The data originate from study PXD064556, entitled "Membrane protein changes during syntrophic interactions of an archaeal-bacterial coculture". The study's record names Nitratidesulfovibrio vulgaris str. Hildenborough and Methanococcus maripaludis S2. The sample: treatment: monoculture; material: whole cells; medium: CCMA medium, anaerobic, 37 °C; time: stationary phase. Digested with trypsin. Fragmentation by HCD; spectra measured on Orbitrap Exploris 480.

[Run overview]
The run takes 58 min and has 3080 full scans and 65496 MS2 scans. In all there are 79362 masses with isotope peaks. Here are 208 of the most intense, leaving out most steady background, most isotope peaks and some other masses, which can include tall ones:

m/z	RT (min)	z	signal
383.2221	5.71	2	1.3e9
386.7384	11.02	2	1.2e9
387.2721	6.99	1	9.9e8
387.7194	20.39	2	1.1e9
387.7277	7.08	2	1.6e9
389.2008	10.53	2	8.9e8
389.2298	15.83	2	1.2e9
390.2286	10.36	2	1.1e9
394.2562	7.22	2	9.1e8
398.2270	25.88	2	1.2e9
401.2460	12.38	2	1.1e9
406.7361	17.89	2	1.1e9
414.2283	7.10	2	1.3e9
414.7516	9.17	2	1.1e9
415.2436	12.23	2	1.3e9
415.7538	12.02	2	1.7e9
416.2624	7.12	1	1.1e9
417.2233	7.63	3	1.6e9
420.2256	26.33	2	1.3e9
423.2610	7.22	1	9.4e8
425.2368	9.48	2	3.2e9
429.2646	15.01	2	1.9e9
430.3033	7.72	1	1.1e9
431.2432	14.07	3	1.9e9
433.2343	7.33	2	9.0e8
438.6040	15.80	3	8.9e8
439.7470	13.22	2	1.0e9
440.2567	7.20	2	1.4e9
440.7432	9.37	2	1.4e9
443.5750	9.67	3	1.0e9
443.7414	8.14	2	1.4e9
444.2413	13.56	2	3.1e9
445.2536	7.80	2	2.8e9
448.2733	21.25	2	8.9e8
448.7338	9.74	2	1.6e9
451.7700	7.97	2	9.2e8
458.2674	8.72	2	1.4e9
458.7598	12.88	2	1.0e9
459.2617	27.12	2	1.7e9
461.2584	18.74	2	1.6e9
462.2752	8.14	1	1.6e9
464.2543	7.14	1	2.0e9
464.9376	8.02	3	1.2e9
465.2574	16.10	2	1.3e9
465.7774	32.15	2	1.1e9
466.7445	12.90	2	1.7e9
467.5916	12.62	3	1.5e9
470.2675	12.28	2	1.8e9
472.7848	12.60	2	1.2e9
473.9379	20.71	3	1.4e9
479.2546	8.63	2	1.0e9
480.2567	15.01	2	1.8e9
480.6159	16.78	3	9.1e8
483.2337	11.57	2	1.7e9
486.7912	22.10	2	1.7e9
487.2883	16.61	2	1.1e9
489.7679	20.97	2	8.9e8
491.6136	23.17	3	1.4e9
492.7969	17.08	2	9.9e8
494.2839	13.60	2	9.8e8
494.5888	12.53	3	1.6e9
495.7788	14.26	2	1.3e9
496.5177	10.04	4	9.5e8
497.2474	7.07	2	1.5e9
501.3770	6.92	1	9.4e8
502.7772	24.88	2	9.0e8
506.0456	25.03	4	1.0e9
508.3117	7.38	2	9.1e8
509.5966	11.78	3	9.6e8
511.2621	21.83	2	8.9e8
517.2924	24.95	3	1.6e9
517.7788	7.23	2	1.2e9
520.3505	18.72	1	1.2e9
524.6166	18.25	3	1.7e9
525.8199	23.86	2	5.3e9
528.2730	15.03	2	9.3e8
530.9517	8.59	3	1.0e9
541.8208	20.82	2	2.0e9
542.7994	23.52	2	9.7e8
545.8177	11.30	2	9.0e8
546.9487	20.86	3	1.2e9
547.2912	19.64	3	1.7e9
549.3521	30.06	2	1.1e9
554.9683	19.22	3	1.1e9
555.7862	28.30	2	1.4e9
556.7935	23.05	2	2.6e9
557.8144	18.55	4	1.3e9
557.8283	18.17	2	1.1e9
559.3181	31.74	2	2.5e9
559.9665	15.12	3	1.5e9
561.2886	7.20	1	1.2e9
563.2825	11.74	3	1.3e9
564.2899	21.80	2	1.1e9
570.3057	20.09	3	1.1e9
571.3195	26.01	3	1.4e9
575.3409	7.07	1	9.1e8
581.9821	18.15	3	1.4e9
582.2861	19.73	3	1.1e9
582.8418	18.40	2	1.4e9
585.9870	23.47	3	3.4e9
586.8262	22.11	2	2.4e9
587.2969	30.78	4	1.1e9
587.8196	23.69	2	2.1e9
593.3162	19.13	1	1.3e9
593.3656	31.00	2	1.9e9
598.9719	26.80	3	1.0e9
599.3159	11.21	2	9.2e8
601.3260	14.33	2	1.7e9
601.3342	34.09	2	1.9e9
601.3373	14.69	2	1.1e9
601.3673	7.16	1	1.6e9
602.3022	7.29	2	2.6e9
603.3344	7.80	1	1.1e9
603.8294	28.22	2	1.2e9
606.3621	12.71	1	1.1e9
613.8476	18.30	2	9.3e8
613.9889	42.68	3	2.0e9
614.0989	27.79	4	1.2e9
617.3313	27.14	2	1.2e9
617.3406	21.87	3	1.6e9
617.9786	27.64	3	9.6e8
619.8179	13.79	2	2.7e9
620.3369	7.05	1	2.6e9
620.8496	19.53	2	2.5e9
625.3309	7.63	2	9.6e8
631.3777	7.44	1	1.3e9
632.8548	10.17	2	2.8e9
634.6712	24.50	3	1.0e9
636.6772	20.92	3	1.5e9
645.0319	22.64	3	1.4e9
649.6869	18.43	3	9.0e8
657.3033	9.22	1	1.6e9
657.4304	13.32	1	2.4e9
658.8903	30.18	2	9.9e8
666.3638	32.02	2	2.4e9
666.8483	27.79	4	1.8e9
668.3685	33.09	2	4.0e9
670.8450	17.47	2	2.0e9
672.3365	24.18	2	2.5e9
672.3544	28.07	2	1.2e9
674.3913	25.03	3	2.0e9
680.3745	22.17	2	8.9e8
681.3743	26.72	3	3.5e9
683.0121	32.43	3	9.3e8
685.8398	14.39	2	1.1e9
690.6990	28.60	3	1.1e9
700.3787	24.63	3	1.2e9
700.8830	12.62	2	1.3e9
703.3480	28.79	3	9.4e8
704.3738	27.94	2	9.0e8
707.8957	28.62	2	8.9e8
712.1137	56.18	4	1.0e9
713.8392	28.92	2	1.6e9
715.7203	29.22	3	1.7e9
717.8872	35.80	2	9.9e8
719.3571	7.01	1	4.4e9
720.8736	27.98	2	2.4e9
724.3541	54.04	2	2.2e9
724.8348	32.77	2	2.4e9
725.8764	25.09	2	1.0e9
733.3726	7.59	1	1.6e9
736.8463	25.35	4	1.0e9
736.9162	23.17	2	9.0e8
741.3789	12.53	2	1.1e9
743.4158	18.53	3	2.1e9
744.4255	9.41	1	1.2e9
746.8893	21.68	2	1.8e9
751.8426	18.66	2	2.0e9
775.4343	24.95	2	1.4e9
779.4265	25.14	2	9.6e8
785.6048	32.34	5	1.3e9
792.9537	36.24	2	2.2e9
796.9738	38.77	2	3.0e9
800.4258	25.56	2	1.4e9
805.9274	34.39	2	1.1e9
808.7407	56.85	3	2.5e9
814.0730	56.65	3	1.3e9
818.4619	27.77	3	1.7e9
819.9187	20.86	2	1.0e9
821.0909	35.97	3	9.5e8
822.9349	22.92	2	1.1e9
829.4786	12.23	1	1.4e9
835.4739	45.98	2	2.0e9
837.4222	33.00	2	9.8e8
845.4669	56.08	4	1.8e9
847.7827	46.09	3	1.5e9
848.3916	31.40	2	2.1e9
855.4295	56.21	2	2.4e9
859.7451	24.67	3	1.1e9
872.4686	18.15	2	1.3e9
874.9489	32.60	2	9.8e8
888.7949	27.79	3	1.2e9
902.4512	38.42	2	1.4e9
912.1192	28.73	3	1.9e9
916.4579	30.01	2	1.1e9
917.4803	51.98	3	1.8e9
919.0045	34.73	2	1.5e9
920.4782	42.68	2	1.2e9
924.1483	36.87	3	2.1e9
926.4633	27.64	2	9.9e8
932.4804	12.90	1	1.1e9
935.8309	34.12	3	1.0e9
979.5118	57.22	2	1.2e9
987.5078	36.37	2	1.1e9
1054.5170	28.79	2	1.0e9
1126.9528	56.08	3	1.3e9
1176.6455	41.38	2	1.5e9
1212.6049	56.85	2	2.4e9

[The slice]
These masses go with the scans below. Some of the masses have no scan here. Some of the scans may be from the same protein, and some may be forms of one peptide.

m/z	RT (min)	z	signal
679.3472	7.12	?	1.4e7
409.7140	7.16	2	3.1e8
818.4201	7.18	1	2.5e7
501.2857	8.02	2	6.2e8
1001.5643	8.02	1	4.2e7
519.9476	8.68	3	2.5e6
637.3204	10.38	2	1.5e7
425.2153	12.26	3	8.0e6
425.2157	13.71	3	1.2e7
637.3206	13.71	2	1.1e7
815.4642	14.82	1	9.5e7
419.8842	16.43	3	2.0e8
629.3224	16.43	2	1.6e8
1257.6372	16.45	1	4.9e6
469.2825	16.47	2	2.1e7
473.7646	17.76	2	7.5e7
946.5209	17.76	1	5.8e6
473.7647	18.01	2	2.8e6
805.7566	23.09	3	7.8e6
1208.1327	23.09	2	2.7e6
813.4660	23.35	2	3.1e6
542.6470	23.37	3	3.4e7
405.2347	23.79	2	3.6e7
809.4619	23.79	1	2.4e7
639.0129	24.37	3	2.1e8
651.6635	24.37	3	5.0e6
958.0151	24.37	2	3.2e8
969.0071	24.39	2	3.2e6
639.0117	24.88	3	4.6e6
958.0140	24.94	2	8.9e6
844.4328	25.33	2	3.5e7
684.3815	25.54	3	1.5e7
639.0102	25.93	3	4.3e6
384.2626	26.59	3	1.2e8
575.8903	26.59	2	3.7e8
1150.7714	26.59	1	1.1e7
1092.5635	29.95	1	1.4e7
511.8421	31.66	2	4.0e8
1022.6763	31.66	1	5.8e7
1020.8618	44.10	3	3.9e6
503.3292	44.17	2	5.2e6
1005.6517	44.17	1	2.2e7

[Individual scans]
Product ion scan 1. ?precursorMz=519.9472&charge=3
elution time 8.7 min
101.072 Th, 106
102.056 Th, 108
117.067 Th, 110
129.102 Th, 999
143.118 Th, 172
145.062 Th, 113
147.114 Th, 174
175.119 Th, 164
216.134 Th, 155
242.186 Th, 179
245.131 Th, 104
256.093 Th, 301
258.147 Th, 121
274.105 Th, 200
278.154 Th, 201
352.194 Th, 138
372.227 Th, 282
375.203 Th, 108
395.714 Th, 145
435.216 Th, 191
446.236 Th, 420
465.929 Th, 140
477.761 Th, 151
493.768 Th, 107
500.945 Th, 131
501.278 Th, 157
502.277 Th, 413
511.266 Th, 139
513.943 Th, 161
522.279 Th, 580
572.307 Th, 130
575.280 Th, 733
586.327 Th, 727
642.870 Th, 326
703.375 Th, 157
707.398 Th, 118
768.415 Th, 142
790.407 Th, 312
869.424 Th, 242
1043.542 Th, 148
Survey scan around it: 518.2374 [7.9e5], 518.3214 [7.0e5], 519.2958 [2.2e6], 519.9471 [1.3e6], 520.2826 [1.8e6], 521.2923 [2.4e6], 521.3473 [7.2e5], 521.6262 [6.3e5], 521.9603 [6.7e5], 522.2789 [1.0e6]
Rank 1: GSEIKGPVSKEAAER - 99%
Protein: Large ribosomal subunit protein uL14 (rpl14, Q6LXE3)
Marked peaks:
102.056	immonium E
117.067	a2
145.062	b2
175.119	y1
216.134	internal-SK
242.186	internal-IK
256.093	b3-H2O
258.147	b5++
274.105	b3
352.194	y6++
375.203	y3
446.236	y4
493.768	y9++
513.943	prec-H2O+++
522.279	y10++
572.307	b6
575.280	y5
586.327	y11++
642.870	y12++
703.375	y6
707.398	y13++
790.407	y7
1043.542	y10

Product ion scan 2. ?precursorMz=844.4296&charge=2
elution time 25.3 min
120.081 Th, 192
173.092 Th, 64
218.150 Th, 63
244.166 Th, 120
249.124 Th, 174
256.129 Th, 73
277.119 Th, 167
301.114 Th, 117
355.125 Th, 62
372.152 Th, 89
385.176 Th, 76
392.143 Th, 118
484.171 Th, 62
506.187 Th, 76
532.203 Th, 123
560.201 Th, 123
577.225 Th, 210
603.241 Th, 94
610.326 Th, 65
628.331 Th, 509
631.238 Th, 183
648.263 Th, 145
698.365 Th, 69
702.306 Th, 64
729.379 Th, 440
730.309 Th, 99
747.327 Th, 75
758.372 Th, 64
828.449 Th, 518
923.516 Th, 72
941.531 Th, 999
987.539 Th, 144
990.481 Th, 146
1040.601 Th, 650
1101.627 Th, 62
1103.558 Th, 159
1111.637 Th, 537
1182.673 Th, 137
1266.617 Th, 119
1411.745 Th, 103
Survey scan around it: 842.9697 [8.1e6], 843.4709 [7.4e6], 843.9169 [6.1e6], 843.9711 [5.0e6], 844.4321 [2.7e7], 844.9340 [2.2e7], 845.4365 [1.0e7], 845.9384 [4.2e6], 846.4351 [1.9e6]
Rank 1: FEDNAAVIVTPEGTPK - 99%
Protein: Large ribosomal subunit protein uL14 (rpl14, Q6LXE3)
Marked peaks:
120.081	immonium F
244.166	y2
249.124	a2
256.129	internal-GTP
277.119	b2
301.114	internal-DNA
372.152	internal-DNAA
392.143	b3
506.187	b4
560.201	b5-NH3
577.225	b5
610.326	y6-H2O
628.331	y6
631.238	b6-NH3
648.263	b6
729.379	y7
730.309	b7-NH3
747.327	b7
828.449	y8
923.516	y9-H2O
941.531	y9
1040.601	y10
1111.637	y11
1182.673	y12
1411.745	y14

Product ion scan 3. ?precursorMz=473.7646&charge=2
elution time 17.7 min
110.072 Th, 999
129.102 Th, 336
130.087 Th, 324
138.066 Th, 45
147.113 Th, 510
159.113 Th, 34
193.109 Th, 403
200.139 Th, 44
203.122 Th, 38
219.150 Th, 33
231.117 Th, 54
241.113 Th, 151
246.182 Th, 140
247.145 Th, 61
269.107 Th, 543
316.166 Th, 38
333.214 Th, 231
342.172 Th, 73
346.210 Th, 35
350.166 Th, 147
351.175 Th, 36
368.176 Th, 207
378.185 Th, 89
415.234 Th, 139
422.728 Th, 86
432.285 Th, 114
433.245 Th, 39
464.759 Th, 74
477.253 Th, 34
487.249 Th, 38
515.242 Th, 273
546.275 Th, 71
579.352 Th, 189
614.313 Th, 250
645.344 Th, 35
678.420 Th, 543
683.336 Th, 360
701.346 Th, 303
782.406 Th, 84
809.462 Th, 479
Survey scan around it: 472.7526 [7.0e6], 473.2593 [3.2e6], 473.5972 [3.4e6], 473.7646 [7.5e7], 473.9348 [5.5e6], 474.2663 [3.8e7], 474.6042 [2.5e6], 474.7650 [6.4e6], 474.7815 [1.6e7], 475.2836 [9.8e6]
Rank 1: HMVFVSVK - 99%
Protein: Large ribosomal subunit protein uL14 (rpl14, Q6LXE3)
Marked peaks:
110.072	immonium H
129.102	y1-H2O
130.087	y1-NH3
147.113	y1
203.122	internal-MV-CO
219.150	internal-VF-CO
231.117	internal-MV
241.113	a2
246.182	y2
247.145	internal-VF
269.107	b2
333.214	y3
342.172	b6-H2O++
350.166	b3-H2O
351.175	b6++
368.176	b3
378.185	internal-MVF
432.285	y4
433.245	internal-VFVS
464.759	prec-H2O++
477.253	internal-MVFV
487.249	a4
515.242	b4
579.352	y5
614.313	b5
678.420	y6
683.336	b6-H2O
701.346	b6
782.406	b7-H2O
809.462	y7

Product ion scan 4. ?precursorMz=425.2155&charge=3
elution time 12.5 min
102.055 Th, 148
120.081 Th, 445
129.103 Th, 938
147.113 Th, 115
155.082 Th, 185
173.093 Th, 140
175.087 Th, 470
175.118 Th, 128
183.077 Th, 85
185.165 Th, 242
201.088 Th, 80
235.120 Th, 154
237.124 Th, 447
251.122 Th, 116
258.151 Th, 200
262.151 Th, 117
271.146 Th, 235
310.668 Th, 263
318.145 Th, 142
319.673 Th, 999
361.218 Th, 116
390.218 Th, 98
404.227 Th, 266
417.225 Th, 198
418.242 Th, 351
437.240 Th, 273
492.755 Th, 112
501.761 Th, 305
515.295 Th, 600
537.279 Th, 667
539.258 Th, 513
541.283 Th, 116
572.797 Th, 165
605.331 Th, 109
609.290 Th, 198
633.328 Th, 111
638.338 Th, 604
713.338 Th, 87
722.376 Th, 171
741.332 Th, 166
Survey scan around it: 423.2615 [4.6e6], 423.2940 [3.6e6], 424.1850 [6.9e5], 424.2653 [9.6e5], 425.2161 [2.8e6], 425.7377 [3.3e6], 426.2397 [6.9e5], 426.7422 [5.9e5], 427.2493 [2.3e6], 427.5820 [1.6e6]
Rank 1: EAAERW(+15.99)PGVSR - 75%
Protein: Large ribosomal subunit protein uL14 (rpl14, Q6LXE3), if the peptide is right
Marked peaks:
102.055	a1
173.093	a2
175.118	y1
183.077	b2-H2O
201.088	b2
258.151	y5++
262.151	y2
361.218	y3
418.242	y4
437.240	y7++
492.755	y8-H2O++
501.761	y8++
515.295	y5
537.279	y9++
539.258	b5-H2O
572.797	y10++
741.332	b6-H2O

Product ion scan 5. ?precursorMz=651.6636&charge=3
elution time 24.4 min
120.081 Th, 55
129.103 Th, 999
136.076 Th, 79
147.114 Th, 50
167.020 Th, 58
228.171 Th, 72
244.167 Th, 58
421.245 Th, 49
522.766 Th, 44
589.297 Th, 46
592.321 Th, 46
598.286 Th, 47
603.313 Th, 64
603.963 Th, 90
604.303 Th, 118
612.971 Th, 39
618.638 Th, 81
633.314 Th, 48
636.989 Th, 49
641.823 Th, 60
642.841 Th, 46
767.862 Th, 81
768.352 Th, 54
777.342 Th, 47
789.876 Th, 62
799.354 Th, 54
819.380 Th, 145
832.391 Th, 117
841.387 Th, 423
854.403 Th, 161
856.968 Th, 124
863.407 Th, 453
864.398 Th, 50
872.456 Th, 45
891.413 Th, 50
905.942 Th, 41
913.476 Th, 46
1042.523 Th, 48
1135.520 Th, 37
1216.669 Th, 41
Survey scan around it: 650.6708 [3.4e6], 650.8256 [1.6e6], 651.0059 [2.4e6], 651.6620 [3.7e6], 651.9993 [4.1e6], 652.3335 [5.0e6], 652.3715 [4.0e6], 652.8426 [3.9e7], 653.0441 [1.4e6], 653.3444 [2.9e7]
Rank 1: no confident match

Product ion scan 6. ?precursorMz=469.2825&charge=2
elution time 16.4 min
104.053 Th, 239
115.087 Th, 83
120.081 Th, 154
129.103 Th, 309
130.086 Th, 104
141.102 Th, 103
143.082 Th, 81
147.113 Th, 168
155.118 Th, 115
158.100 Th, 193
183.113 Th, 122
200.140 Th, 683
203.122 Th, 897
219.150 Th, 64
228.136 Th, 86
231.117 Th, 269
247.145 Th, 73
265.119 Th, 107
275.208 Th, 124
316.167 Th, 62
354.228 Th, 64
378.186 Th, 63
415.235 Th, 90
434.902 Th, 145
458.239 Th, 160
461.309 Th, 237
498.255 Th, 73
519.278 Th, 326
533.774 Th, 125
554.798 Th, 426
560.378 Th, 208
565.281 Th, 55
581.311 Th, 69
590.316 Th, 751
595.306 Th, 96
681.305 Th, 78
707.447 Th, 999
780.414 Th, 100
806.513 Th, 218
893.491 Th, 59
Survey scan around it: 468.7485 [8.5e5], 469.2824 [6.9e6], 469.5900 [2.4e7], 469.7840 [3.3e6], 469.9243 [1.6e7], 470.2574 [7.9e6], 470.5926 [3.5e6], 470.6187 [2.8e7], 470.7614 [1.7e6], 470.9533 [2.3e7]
Rank 1: MVFVSVKK - 99%
Protein: Large ribosomal subunit protein uL14 (rpl14, Q6LXE3)
Marked peaks:
104.053	immonium M
120.081	immonium F
129.103	y1-H2O
130.086	y1-NH3
147.113	y1
203.122	a2
219.150	internal-VF-CO
231.117	b2
247.145	internal-VF
275.208	y2
354.228	y6++
378.186	b3
461.309	y4
560.378	y5
707.447	y6
806.513	y7

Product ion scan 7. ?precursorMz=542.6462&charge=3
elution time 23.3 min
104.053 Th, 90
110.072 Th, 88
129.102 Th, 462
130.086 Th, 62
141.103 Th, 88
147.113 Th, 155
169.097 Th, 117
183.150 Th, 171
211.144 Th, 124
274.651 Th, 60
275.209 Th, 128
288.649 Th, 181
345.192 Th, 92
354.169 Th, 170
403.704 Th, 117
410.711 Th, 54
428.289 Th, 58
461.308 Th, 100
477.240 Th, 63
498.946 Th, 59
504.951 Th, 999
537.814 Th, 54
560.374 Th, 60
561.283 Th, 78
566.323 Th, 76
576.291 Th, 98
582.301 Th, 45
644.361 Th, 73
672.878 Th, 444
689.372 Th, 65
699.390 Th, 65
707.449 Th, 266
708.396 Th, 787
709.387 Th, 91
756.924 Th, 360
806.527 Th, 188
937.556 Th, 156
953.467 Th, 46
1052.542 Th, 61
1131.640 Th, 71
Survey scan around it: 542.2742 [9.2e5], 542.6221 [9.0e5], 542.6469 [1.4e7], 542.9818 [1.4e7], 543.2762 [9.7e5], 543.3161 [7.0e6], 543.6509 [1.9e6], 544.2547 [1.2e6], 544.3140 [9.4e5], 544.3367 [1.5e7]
Against scan 6, the neutral mass is about 688.37 Da heavier. The peaks in common include that scan's y1, y2, y4, y5 and y6.
Rank 1: LPAGGVGHMVFVSVKK - 99%
Protein: Large ribosomal subunit protein uL14 (rpl14, Q6LXE3)
Marked peaks:
104.053	immonium M
110.072	immonium H
129.102	y1-H2O
130.086	y1-NH3
141.103	internal-PA-CO
147.113	y1
169.097	internal-PA
183.150	a2
211.144	b2
275.209	y2
345.192	b8++
410.711	b9++
461.308	y4
504.951	y15+++
537.814	y9++
560.374	y5
566.323	y10++
644.361	y12++
672.878	y13++
689.372	b8
699.390	y14-H2O++
707.449	y6
708.396	y14++
756.924	y15++
937.556	y8
1131.640	y10

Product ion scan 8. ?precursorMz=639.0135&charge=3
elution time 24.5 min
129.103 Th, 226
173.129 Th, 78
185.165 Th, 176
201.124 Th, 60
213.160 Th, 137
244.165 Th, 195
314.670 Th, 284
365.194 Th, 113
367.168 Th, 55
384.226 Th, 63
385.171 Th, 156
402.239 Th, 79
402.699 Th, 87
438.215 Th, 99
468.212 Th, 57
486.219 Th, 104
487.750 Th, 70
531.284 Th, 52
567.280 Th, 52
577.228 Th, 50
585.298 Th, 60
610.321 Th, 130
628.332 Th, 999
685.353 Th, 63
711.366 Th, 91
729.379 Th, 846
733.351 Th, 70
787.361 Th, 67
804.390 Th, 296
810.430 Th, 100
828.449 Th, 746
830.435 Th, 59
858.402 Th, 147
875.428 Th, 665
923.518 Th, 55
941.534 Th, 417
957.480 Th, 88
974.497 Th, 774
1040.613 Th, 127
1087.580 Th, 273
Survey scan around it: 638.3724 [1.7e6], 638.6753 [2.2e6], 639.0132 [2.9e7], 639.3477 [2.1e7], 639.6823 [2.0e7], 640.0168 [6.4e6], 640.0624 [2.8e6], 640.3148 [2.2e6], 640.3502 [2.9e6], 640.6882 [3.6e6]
Compared with scan 2, the neutral mass is about 227.17 Da heavier. Shared peaks include that scan's y2, y6, y7, y8 and y9. Shifted by that mass: scan 2's b4 to 733.351 (b6 here), b5 to 804.390 (b7 here), b6 to 875.428 (b8 here), b7 to 974.497 (b9 here).
Rank 1: VKFEDNAAVIVTPEGTPK - 99%
Protein: Large ribosomal subunit protein uL14 (rpl14, Q6LXE3)
Marked peaks:
129.103	y1-H2O
173.129	internal-VT-CO
185.165	internal-VI-CO
201.124	internal-VT
213.160	internal-VI
244.165	y2
314.670	y6++
365.194	y7++
384.226	y4-H2O
385.171	internal-TPEG
402.239	y4
402.699	b7++
438.215	b8++
487.750	b9++
531.284	y5
610.321	y6-H2O
628.332	y6
711.366	y7-H2O
729.379	y7
733.351	b6
787.361	b7-NH3
804.390	b7
810.430	y8-H2O
828.449	y8
858.402	b8-NH3
875.428	b8
923.518	y9-H2O
941.534	y9
974.497	b9
1087.580	b10

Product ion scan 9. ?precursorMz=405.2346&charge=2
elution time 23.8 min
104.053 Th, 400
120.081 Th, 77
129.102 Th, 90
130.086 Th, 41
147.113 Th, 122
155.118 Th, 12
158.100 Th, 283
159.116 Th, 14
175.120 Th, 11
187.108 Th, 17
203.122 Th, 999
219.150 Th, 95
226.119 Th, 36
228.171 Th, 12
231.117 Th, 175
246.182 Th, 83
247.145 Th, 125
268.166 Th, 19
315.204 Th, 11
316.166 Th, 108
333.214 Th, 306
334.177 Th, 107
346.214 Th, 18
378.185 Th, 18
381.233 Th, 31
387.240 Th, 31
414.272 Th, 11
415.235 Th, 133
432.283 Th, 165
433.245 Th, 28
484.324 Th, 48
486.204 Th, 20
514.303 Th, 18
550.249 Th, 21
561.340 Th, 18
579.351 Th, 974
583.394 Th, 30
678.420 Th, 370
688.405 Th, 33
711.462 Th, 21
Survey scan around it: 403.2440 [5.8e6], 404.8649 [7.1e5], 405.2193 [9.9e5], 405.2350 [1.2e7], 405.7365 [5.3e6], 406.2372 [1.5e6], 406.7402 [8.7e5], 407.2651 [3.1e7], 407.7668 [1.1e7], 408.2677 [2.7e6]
Relative to scan 6, this peptide measures about 128.10 Da lighter. The peaks in common include that scan's b2, b3 and y1. Moved by the same mass: scan 6's y4 to 333.214 (y3 here), y5 to 432.283 (y4 here), y6 to 579.351 (y5 here), y7 to 678.420 (y6 here).
Rank 1: MVFVSVK - 99%
Protein: Large ribosomal subunit protein uL14 (rpl14, Q6LXE3)
Marked peaks:
104.053	immonium M
120.081	immonium F
129.102	y1-H2O
130.086	y1-NH3
147.113	y1
187.108	internal-VS
203.122	a2
219.150	internal-VF-CO
228.171	y2-H2O
231.117	b2
246.182	y2
247.145	internal-VF
315.204	y3-H2O
316.166	internal-FVS-H2O
333.214	y3
334.177	internal-FVS
346.214	internal-VFV
378.185	b3
414.272	y4-H2O
432.283	y4
433.245	internal-VFVS
561.340	y5-H2O
579.351	y5
678.420	y6

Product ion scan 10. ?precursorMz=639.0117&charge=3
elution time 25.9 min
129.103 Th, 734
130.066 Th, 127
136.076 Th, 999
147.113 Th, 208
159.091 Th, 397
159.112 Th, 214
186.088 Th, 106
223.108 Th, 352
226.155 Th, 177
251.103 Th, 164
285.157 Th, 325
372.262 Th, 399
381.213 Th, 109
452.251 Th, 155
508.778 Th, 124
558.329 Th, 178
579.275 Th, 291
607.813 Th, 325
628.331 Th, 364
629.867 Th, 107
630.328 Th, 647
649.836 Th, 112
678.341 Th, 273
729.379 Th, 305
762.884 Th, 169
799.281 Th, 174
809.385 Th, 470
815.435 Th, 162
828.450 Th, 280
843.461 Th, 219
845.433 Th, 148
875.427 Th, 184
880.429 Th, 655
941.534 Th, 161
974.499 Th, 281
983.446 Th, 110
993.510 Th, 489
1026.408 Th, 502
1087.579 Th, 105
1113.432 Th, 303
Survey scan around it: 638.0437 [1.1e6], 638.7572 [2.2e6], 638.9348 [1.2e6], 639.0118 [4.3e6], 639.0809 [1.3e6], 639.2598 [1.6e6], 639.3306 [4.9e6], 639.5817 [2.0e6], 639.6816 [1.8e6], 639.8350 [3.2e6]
The same precursor as scan 8. The peaks in common include scan 8's b8, b9, b10, y6, y7, y8 and y9.
Rank 1: VKFEDNAAVIVTPEGTPK - 90%
Protein: Large ribosomal subunit protein uL14 (rpl14, Q6LXE3)
Marked peaks:
129.103	y1-H2O
147.113	y1
226.155	y2-H2O
628.331	y6
729.379	y7
828.450	y8
875.427	b8
941.534	y9
974.499	b9
1087.579	b10

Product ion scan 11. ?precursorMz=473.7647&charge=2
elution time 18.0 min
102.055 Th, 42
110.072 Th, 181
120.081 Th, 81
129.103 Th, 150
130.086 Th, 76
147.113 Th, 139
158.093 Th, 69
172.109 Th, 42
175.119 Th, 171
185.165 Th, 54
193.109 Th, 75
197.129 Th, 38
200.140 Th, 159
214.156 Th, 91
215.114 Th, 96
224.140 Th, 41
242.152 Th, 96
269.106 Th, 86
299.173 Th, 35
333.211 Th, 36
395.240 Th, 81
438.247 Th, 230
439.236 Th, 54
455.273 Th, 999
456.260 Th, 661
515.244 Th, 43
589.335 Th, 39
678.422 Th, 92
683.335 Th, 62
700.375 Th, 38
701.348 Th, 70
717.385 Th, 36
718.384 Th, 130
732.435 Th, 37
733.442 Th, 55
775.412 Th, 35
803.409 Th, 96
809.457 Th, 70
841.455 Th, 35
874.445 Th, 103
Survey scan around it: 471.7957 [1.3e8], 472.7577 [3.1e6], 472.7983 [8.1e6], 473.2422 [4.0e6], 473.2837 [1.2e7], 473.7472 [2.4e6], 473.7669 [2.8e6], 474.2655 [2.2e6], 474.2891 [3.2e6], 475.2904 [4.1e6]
Same precursor as scan 3 and at about the same time. Shared peaks include scan 3's b2, b4, b6, y1, y3, y6 and y7.
Rank 1: HMVFVSVK - 99%
Protein: Large ribosomal subunit protein uL14 (rpl14, Q6LXE3)
Marked peaks:
110.072	immonium H
120.081	immonium F
129.103	y1-H2O
130.086	y1-NH3
147.113	y1
269.106	b2
333.211	y3
515.244	b4
678.422	y6
683.335	b6-H2O
701.348	b6
809.457	y7

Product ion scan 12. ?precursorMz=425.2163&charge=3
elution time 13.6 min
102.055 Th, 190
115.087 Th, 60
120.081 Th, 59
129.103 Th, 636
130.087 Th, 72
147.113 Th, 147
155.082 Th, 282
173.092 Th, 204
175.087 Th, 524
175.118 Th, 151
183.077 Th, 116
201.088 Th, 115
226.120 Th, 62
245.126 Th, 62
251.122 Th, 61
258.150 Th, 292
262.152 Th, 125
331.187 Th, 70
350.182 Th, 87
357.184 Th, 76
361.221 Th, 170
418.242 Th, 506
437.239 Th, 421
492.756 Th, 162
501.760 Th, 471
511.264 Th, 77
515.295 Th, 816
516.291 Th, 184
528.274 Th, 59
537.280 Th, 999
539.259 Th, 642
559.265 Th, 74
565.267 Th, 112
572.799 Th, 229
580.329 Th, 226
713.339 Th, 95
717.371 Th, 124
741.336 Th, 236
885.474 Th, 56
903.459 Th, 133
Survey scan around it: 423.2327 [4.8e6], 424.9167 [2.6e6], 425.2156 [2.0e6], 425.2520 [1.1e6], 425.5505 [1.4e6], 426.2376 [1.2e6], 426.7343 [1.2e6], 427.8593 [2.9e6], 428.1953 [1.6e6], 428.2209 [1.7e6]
Rank 1: EAAERW(+15.99)PGVSR - 90%
Protein: Large ribosomal subunit protein uL14 (rpl14, Q6LXE3)
Marked peaks:
102.055	a1
155.082	internal-PG
173.092	a2
175.118	y1
183.077	b2-H2O
201.088	b2
245.126	y2-NH3
258.150	y5++
262.152	y2
350.182	y6-H2O++
361.221	y3
418.242	y4
437.239	y7++
492.756	y8-H2O++
501.760	y8++
515.295	y5
528.274	y9-H2O++
537.280	y9++
539.259	b5-H2O
559.265	internal-AERW(+15.99)
572.799	y10++
717.371	y6
741.336	b6-H2O

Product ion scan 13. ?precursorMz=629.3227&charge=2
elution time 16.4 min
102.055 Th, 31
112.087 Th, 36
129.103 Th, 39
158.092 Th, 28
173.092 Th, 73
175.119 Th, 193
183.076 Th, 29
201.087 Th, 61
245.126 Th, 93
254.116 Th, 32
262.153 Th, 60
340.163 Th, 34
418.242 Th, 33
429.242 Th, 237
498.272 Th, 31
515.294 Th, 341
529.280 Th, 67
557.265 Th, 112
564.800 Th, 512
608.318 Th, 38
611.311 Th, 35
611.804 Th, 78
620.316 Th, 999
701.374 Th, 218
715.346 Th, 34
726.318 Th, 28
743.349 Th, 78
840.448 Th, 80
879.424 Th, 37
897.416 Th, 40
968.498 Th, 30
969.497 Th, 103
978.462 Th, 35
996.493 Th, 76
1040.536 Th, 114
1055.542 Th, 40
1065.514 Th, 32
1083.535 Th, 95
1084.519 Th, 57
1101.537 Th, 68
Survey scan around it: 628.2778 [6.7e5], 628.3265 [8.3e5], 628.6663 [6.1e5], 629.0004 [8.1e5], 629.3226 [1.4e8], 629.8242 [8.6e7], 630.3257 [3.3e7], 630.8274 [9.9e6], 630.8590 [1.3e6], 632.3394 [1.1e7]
Compared with scan 12, this peptide measures about 16.00 Da lighter. Shared peaks include scan 12's b2, y1, y2, y4 and y5. Moved by the same mass, divided by the ion's charge: that scan's y6 to 701.374, y7++ to 429.242, y9++ to 529.280, y10++ to 564.800.
Rank 1: EAAERWPGVSR - 99%
Protein: Large ribosomal subunit protein uL14 (rpl14, Q6LXE3)
Marked peaks:
102.055	a1
112.087	immonium R-NH3
158.092	y1-NH3
173.092	a2
175.119	y1
183.076	b2-H2O
201.087	b2
245.126	y2-NH3
254.116	b3-H2O
262.153	y2
418.242	y4
429.242	y7++
498.272	y5-NH3
515.294	y5
529.280	y9++
557.265	b5
564.800	y10++
620.316	prec-H2O++
701.374	y6
726.318	b6-NH3
743.349	b6
840.448	y7-NH3
897.416	b8
968.498	y8-H2O
969.497	y8-NH3
996.493	b9
1040.536	y9-NH3
1065.514	b10-H2O

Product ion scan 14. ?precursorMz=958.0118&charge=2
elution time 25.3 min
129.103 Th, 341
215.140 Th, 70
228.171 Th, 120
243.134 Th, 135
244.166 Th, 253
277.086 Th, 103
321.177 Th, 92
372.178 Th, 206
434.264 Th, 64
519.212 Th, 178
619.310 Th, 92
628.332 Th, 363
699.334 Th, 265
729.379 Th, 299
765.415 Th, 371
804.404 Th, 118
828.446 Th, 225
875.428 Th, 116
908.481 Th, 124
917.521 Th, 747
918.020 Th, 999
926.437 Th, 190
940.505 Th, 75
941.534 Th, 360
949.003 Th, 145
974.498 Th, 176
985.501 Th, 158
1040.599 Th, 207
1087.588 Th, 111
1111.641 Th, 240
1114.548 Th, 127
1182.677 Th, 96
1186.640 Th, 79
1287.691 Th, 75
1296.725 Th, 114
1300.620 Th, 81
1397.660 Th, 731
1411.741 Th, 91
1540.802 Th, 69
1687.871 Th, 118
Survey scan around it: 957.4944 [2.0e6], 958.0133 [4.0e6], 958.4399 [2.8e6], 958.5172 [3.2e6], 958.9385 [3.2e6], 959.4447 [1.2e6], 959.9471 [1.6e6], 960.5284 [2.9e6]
Same neutral mass as scan 10, in a different charge state. Recurring here: scan 10's b8, b9, b10, y6, y7, y8 and y9.
Rank 1: VKFEDNAAVIVTPEGTPK - 99%
Protein: Large ribosomal subunit protein uL14 (rpl14, Q6LXE3)
Marked peaks:
129.103	y1-H2O
228.171	b2
244.166	y2
619.310	b5
628.332	y6
729.379	y7
828.446	y8
875.428	b8
908.481	y17++
941.534	y9
949.003	prec-H2O++
974.498	b9
1040.599	y10
1087.588	b10
1111.641	y11
1182.677	y12
1186.640	b11
1287.691	b12
1296.725	y13
1411.741	y14
1540.802	y15
1687.871	y16
Probable co-eluting peptide: LEEM(+15.99)PGEEGYPAYLSSK [z=2] - b2 243.134, y3 321.177, b3 372.178, y4 434.264, b4 519.212, y7 765.415, y9 985.501, y10 1114.548, y13 1397.660

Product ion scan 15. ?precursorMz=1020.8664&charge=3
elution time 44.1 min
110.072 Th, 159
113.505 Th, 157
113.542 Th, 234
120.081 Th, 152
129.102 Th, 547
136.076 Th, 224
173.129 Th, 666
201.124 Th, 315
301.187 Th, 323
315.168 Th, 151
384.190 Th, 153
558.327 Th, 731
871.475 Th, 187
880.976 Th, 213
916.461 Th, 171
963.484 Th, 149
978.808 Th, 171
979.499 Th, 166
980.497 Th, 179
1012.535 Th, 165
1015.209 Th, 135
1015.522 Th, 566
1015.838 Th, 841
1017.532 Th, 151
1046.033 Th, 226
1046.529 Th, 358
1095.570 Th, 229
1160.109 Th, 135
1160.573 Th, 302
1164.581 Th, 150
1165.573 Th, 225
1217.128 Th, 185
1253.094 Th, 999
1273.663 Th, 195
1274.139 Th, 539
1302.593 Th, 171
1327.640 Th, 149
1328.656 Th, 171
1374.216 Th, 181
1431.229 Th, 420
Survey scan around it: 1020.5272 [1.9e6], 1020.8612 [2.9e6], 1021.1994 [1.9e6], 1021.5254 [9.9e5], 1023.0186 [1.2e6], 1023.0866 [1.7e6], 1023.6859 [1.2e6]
Rank 1: none found

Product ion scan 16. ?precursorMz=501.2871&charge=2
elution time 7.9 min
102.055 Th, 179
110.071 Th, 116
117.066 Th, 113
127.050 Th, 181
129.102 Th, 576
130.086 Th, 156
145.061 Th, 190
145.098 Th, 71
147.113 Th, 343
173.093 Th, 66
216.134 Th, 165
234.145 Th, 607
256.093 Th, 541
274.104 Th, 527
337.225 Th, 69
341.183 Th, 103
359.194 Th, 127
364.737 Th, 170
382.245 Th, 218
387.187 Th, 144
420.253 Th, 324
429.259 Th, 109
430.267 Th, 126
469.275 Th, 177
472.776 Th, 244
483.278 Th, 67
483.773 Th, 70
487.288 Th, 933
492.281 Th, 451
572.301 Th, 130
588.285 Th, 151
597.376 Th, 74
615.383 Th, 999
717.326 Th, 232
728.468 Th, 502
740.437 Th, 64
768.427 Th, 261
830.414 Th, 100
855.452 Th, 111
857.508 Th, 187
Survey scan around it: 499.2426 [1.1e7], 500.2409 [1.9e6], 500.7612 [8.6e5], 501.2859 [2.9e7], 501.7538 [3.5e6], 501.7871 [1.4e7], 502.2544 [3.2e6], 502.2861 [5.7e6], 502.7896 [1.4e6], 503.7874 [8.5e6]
Compared with scan 1, this peptide measures about 556.26 Da lighter. Shared peaks include that scan's b2, b3 and b6. Shifted by that mass, divided by the ion's charge: scan 1's y6 to 147.113 (y1 here), y7 to 234.145 (y2 here), y10 to 487.288 (y5 here), y12++ to 364.737 (y7++ here), y13++ to 429.259 (y8++ here).
Rank 1: GSEIKGPVSK - 99%
Protein: Large ribosomal subunit protein uL14 (rpl14, Q6LXE3)
Marked peaks:
102.055	immonium E
117.066	a2
127.050	b2-H2O
129.102	y1-H2O
130.086	y1-NH3
145.061	b2
147.113	y1
216.134	y2-H2O
234.145	y2
256.093	b3-H2O
274.104	b3
341.183	internal-GPVS
359.194	a4
364.737	y7++
382.245	internal-KGPV
387.187	b4
420.253	y8-H2O++
429.259	y8++
430.267	y4
469.275	y5-H2O
472.776	y9++
487.288	y5
492.281	prec-H2O++
572.301	b6
597.376	y6-H2O
615.383	y6
728.468	y7
768.427	b8
855.452	b9
857.508	y8

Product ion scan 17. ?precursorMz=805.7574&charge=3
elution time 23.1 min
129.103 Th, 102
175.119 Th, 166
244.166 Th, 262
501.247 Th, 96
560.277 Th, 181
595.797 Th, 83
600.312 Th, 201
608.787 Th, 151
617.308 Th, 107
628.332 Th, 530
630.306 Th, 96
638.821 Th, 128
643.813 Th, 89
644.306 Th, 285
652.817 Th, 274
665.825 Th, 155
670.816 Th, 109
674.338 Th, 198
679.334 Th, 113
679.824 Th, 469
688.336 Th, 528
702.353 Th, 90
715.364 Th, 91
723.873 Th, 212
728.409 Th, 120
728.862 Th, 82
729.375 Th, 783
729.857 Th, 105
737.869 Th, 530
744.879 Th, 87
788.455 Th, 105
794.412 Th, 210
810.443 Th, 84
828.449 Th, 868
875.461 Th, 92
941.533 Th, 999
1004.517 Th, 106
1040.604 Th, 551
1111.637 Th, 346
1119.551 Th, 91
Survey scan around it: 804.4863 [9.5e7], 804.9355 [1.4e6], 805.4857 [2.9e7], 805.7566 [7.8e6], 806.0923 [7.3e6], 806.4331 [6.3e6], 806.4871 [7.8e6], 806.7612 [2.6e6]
Relative to scan 8, this peptide measures about 500.23 Da heavier. The peaks in common include scan 8's y2, y6, y7, y8 and y9. Moved by the same mass, divided by the ion's charge: scan 8's b7++ to 652.817 (b12++ here), b8++ to 688.336 (b13++ here), b9++ to 737.869 (b14++ here).
Rank 1: ADGTRVKFEDNAAVIVTPEGTPK - 99%
Protein: Large ribosomal subunit protein uL14 (rpl14, Q6LXE3)
Marked peaks:
129.103	y1-H2O
244.166	y2
501.247	b5
560.277	b10++
600.312	b6
608.787	b11-NH3++
628.332	y6
643.813	b12-H2O++
644.306	b12-NH3++
652.817	b12++
679.334	b13-H2O++
679.824	b13-NH3++
688.336	b13++
728.409	b7
728.862	b14-H2O++
729.375	y7
737.869	b14++
794.412	b15++
810.443	y8-H2O
828.449	y8
941.533	y9
1004.517	b9
1040.604	y10
1111.637	y11
1119.551	b10

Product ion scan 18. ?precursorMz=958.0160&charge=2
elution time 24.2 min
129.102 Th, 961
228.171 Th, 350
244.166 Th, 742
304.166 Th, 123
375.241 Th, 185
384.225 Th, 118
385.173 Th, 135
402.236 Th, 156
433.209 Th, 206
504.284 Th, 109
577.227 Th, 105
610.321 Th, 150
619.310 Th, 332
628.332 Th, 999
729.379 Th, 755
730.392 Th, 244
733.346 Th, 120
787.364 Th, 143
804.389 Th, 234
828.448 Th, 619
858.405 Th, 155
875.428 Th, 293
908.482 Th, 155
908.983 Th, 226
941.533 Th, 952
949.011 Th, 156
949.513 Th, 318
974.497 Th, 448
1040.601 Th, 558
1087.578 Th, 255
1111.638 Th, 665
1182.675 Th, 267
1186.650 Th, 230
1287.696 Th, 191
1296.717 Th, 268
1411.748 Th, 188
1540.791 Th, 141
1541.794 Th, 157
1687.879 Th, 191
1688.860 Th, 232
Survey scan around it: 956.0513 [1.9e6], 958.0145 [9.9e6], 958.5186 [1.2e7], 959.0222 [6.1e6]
The same neutral mass as scan 8, at another charge and at about the same time. The peaks in common include that scan's b9, b10, y2, y4, y6, y7, y8 and y9.
Rank 1: VKFEDNAAVIVTPEGTPK - 99%
Protein: Large ribosomal subunit protein uL14 (rpl14, Q6LXE3)
Marked peaks:
129.102	y1-H2O
228.171	b2
244.166	y2
375.241	b3
384.225	y4-H2O
385.173	internal-TPEG
402.236	y4
504.284	b4
610.321	y6-H2O
619.310	b5
628.332	y6
729.379	y7
733.346	b6
787.364	b7-NH3
804.389	b7
828.448	y8
858.405	b8-NH3
875.428	b8
908.482	y17++
908.983	y17++ isotope
941.533	y9
949.011	prec-H2O++
949.513	prec-H2O++ isotope
974.497	b9
1040.601	y10
1087.578	b10
1111.638	y11
1182.675	y12
1186.650	b11
1287.696	b12
1296.717	y13
1411.748	y14
1540.791	y15
1541.794	y15 isotope

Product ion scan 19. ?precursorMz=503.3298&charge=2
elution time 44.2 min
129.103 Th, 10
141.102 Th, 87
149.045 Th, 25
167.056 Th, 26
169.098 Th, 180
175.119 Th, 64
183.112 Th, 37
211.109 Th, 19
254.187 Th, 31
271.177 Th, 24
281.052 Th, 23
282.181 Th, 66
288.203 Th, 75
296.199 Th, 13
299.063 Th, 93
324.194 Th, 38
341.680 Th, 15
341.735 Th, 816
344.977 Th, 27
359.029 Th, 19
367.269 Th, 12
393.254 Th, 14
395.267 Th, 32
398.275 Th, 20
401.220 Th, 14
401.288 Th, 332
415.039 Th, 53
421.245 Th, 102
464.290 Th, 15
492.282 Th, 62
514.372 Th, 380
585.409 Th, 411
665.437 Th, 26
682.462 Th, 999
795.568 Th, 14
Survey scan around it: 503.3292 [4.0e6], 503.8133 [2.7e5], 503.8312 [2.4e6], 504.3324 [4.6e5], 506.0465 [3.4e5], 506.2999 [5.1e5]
Rank 1: (-17.03)-QVLPAIIIR - 99%
Protein: Large ribosomal subunit protein uL14 (rpl14, Q6LXE3)
Marked peaks:
141.102	internal-PA-CO
169.098	internal-PA
175.119	y1
183.112	a2
211.109	b2
271.177	y2-NH3
282.181	internal-LPA
288.203	y2
296.199	a3
324.194	b3
341.735	y6++
395.267	internal-LPAI
398.275	y7++
401.288	y3
421.245	b4
464.290	a5
492.282	b5
514.372	y4
585.409	y5
665.437	y6-NH3
682.462	y6

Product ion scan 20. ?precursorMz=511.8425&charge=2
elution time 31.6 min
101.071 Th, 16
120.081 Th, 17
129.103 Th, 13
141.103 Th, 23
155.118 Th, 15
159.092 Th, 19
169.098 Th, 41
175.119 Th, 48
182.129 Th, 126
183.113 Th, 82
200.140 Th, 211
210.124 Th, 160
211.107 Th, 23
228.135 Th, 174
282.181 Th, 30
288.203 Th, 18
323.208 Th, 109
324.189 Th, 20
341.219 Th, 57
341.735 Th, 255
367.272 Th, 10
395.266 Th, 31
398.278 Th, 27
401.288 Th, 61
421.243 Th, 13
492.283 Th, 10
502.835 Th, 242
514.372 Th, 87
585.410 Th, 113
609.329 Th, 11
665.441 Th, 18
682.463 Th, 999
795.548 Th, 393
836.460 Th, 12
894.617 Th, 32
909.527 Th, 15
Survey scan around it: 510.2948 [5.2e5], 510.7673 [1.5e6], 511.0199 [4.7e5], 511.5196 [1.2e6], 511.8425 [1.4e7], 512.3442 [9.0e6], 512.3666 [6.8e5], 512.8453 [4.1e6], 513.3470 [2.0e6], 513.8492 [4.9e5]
Against scan 19, the neutral mass is about 17.03 Da heavier. Shared peaks include that scan's y1, y2, y3, y4, y5, y6, y6++ and y7++. Moved by the same mass: that scan's b2 to 228.135, b3 to 341.219.
Rank 1: QVLPAIIIR - 99%
Protein: Large ribosomal subunit protein uL14 (rpl14, Q6LXE3)
Marked peaks:
101.071	a1
141.103	internal-PA-CO
169.098	internal-PA
175.119	y1
200.140	a2
210.124	b2-H2O
211.107	b2-NH3
228.135	b2
282.181	internal-LPA
288.203	y2
323.208	b3-H2O
324.189	b3-NH3
341.219	b3
341.735	y6++
395.266	internal-LPAI
398.278	y7++
401.288	y3
421.243	b4-NH3
492.283	b5-NH3
502.835	prec-H2O++
514.372	y4
585.410	y5
665.441	y6-NH3
682.463	y6
795.548	y7
894.617	y8

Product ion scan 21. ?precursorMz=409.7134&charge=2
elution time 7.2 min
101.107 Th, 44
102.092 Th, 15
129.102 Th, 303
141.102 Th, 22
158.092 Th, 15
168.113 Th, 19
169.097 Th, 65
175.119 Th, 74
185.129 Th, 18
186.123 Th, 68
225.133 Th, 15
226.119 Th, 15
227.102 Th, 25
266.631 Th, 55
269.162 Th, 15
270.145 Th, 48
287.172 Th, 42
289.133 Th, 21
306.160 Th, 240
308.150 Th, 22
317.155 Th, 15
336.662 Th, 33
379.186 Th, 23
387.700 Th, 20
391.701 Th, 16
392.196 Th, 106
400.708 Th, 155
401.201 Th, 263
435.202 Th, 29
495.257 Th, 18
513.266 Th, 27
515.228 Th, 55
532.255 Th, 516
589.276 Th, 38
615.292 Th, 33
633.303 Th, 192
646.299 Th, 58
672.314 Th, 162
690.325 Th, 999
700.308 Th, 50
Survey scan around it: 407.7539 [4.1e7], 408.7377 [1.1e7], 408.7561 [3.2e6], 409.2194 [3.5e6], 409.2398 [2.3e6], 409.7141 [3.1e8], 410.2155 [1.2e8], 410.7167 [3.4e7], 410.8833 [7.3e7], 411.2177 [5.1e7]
Rank 1: KGTPEMR - 99%
Protein: Large ribosomal subunit protein uL14 (rpl14, Q6LXE3)
Marked peaks:
101.107	a1
158.092	y1-NH3
168.113	b2-H2O
169.097	b2-NH3
175.119	y1
186.123	b2
227.102	internal-PE
266.631	y4++
269.162	b3-H2O
270.145	b3-NH3
287.172	b3
289.133	y2-NH3
306.160	y2
308.150	y5-H2O++
317.155	y5++
336.662	y6-H2O++
400.708	prec-H2O++
401.201	prec-NH3++
435.202	y3
495.257	b5-H2O
513.266	b5
515.228	y4-NH3
532.255	y4
615.292	y5-H2O
633.303	y5
672.314	y6-H2O
690.325	y6

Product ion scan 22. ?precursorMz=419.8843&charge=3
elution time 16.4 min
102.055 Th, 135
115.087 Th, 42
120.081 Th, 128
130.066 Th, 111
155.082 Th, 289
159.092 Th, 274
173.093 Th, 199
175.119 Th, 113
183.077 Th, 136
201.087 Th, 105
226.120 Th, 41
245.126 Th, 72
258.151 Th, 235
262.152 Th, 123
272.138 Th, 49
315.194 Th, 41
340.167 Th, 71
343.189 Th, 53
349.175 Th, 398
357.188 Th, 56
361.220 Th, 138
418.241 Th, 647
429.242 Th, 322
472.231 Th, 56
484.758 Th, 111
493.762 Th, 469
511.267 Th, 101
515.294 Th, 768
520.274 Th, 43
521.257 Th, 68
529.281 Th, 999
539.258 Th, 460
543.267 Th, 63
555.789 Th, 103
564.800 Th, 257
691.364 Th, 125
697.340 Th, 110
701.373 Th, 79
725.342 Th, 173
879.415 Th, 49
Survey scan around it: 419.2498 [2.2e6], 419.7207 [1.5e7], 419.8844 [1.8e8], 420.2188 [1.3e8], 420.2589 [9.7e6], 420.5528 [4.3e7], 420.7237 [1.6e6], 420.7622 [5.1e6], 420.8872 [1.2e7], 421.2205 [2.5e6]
Same neutral mass as scan 13, at another charge and at about the same time. The peaks in common include scan 13's y1, y2, y4, y5, y6, y7++, y9++ and y10++.
Rank 1: EAAERWPGVSR - 99%
Protein: Large ribosomal subunit protein uL14 (rpl14, Q6LXE3)
Marked peaks:
102.055	a1
155.082	internal-PG
159.092	immonium W
173.093	a2
175.119	y1
183.077	b2-H2O
201.087	b2
245.126	y2-NH3
258.151	y5++
262.152	y2
315.194	internal-RW-CO
343.189	internal-RW
357.188	internal-AER
361.220	y3
418.241	y4
429.242	y7++
472.231	internal-ERW
484.758	y8-H2O++
493.762	y8++
515.294	y5
520.274	y9-H2O++
529.281	y9++
539.258	b5-H2O
543.267	internal-AERW
555.789	y10-H2O++
564.800	y10++
701.373	y6
725.342	b6-H2O
879.415	b8-H2O

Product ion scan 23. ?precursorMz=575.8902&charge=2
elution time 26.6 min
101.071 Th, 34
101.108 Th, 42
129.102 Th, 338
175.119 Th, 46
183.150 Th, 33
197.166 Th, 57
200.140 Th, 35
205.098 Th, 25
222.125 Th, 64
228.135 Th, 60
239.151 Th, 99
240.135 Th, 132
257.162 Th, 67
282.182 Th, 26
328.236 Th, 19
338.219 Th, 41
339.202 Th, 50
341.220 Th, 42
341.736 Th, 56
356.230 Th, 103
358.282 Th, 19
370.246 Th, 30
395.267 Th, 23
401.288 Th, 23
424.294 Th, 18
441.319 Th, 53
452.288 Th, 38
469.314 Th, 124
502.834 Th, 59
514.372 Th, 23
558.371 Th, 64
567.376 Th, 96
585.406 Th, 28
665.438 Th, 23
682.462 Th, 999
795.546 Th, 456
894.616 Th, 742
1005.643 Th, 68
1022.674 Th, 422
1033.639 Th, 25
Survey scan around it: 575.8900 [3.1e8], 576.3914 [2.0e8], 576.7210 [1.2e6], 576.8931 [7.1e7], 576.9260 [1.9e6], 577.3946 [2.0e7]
Compared with scan 20, this peptide measures about 128.10 Da heavier. Recurring here: that scan's y1, y3, y4, y5, y6, y6++, y7 and y8. Shifted by that mass: that scan's b2 to 356.230 (b3 here), b3 to 469.314 (b4 here).
Rank 1: KQVLPAIIIR - 99%
Protein: Large ribosomal subunit protein uL14 (rpl14, Q6LXE3)
Marked peaks:
101.071	immonium Q
101.108	a1
175.119	y1
200.140	internal-QV-CO
228.135	internal-QV
239.151	b2-H2O
240.135	b2-NH3
257.162	b2
282.182	internal-LPA
328.236	a3
338.219	b3-H2O
339.202	b3-NH3
341.220	internal-QVL
341.736	y6++
356.230	b3
395.267	internal-LPAI
401.288	y3
441.319	a4
452.288	b4-NH3
469.314	b4
514.372	y4
567.376	prec-NH3++
585.406	y5
665.438	y6-NH3
682.462	y6
795.546	y7
894.616	y8
1005.643	y9-NH3
1022.674	y9

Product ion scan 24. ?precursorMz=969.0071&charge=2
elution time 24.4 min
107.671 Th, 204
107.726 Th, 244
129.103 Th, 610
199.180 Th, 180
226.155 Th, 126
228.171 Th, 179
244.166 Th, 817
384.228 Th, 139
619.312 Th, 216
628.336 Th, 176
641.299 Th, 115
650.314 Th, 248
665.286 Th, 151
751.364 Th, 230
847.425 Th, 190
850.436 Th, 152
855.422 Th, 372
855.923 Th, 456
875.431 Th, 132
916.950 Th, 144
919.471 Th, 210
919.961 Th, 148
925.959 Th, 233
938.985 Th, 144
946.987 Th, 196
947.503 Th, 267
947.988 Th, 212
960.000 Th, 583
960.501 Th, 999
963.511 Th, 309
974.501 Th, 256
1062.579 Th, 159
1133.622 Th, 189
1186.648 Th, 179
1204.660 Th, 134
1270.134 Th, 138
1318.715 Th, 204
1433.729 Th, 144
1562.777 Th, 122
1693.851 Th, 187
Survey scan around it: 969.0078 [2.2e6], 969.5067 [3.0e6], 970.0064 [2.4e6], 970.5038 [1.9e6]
Relative to scan 8, the neutral mass is about 21.98 Da heavier. Shared peaks include that scan's b8, b9 and y2. Shifted by that mass: that scan's y6 to 650.314, y7 to 751.364, y8 to 850.436, y9 to 963.511.
Rank 1: VKFEDNAAVIVTPEGTPK with a sodium ion in place of a proton (+21.982 Da) (unlocalised) - 90%
Protein: Large ribosomal subunit protein uL14 (rpl14, Q6LXE3)
Marked peaks:
129.103	y1-H2O
226.155	y2-H2O
228.171	b2
244.166	y2
384.228	y4-H2O
619.312	b5
650.314	y6
751.364	y7
847.425	b16++
850.436	y8
855.422	y16++
855.923	y16++ isotope
875.431	b8
919.471	y17++
960.000	prec-H2O++
960.501	prec-NH3++
963.511	y9
974.501	b9
1062.579	y10
1133.622	y11
1186.648	b11
1204.660	y12
1318.715	y13
1433.729	y14
1562.777	y15
1693.851	b16

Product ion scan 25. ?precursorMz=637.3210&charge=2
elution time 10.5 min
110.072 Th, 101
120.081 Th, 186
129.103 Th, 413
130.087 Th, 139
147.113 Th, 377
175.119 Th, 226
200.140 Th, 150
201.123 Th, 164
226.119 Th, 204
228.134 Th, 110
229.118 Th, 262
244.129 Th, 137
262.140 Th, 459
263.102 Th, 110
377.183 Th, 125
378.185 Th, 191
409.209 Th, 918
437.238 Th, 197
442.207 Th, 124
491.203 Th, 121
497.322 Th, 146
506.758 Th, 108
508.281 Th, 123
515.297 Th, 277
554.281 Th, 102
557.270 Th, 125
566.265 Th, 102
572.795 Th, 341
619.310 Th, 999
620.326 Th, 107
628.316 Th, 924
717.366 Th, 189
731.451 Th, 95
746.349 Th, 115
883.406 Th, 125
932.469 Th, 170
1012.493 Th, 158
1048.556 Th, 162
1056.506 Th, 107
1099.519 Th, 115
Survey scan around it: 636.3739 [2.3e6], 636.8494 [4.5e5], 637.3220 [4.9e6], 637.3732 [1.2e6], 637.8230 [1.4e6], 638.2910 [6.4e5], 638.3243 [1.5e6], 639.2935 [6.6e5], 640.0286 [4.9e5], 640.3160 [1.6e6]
The same neutral mass as scan 12, in a different charge state, but 3 min earlier. The peaks in common include that scan's y1, y5, y6, y7++ and y10++.
Rank 1: EAAERW(+15.99)PGVSR - 75%; or EAAERWP(+15.99)GVSR - 10%
Same sequence; the site is what is uncertain.
Protein: Large ribosomal subunit protein uL14 (rpl14, Q6LXE3)
Marked peaks (best match):
175.119	y1
244.129	a3
437.238	y7++
515.297	y5
557.270	b5
572.795	y10++
628.316	prec-H2O++
717.366	y6
1012.493	b9
1099.519	b10

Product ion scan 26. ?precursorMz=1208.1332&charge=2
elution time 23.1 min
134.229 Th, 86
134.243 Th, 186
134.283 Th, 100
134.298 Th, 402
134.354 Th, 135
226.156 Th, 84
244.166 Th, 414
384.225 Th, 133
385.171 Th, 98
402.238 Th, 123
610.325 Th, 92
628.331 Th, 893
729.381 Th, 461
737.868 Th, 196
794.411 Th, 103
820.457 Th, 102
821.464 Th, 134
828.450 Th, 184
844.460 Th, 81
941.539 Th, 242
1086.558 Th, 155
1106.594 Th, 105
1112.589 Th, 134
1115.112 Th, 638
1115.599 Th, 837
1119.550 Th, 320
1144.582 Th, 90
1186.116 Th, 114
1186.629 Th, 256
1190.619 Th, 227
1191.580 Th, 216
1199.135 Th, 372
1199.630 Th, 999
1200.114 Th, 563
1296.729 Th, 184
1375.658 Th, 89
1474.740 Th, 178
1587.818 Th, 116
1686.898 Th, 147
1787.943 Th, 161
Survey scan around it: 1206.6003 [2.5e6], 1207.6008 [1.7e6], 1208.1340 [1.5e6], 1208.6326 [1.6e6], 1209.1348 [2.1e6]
The same neutral mass as scan 17, at another charge and at about the same time. The peaks in common include that scan's b10, b14++, b15++, y2, y6, y7, y8 and y9.
Rank 1: ADGTRVKFEDNAAVIVTPEGTPK - 90%
Protein: Large ribosomal subunit protein uL14 (rpl14, Q6LXE3)
Marked peaks:
226.156	y2-H2O
244.166	y2
384.225	y4-H2O
385.171	internal-TPEG
402.238	y4
610.325	y6-H2O
628.331	y6
729.381	y7
737.868	b14++
794.411	b15++
828.450	y8
941.539	y9
1086.558	b21++
1106.594	y21-NH3++
1115.112	y21++
1119.550	b10
1199.135	prec-H2O++
1199.630	prec-NH3++
1296.729	y13
1375.658	b13
1474.740	b14
1587.818	b15
1686.898	b16
1787.943	b17

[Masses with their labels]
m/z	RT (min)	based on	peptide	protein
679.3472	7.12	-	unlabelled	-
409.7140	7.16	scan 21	KGTPEMR	rpl14
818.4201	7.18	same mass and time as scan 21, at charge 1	KGTPEMR	rpl14
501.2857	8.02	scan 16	GSEIKGPVSK	rpl14
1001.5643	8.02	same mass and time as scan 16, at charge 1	GSEIKGPVSK	rpl14
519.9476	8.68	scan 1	GSEIKGPVSKEAAER	rpl14
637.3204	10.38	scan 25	EAAERW(+15.99)PGVSR (site uncertain)	rpl14
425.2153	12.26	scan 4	EAAERW(+15.99)PGVSR (uncertain)	rpl14, if the peptide is right
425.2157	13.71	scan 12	EAAERW(+15.99)PGVSR	rpl14
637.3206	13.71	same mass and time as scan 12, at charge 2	EAAERW(+15.99)PGVSR	rpl14
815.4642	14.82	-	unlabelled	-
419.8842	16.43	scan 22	EAAERWPGVSR	rpl14
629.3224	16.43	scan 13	EAAERWPGVSR	rpl14
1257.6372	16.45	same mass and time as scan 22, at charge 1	EAAERWPGVSR	rpl14
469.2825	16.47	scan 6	MVFVSVKK	rpl14
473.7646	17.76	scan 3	HMVFVSVK	rpl14
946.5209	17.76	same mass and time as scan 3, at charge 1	HMVFVSVK	rpl14
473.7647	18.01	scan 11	HMVFVSVK	rpl14
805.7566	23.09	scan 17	ADGTRVKFEDNAAVIVTPEGTPK	rpl14
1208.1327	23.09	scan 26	ADGTRVKFEDNAAVIVTPEGTPK	rpl14
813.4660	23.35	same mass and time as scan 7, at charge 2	LPAGGVGHMVFVSVKK	rpl14
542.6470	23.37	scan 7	LPAGGVGHMVFVSVKK	rpl14
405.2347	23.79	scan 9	MVFVSVK	rpl14
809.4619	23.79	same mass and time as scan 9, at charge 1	MVFVSVK	rpl14
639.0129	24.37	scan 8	VKFEDNAAVIVTPEGTPK	rpl14
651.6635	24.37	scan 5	unlabelled	-
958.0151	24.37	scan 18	VKFEDNAAVIVTPEGTPK	rpl14
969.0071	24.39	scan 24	VKFEDNAAVIVTPEGTPK and a sodium ion in place of a proton (+21.982 Da), position not fixed by the fragments	rpl14
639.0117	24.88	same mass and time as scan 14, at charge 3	VKFEDNAAVIVTPEGTPK	rpl14
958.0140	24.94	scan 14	VKFEDNAAVIVTPEGTPK	rpl14
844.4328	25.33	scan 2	FEDNAAVIVTPEGTPK	rpl14
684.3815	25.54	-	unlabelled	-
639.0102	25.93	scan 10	VKFEDNAAVIVTPEGTPK	rpl14
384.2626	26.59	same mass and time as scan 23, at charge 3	KQVLPAIIIR	rpl14
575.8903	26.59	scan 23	KQVLPAIIIR	rpl14
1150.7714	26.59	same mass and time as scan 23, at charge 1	KQVLPAIIIR	rpl14
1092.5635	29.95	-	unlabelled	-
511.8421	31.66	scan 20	QVLPAIIIR	rpl14
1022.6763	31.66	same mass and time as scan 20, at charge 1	QVLPAIIIR	rpl14
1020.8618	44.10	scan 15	unlabelled	-
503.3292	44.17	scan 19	(-17.03)-QVLPAIIIR	rpl14
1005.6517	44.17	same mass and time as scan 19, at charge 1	(-17.03)-QVLPAIIIR	rpl14

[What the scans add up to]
- Scans 1, 2, 3, 6, 7, 8, 9, 10, 11, 12, 13, 14, 16, 17, 18, 19, 20, 21, 22, 23, 24, 25 and 26: 13 peptides of Large ribosomal subunit protein uL14 (rpl14, Q6LXE3). These scans cover residues 44-75 and 83-126 of its 132 residues. Scan 4 may belong here too.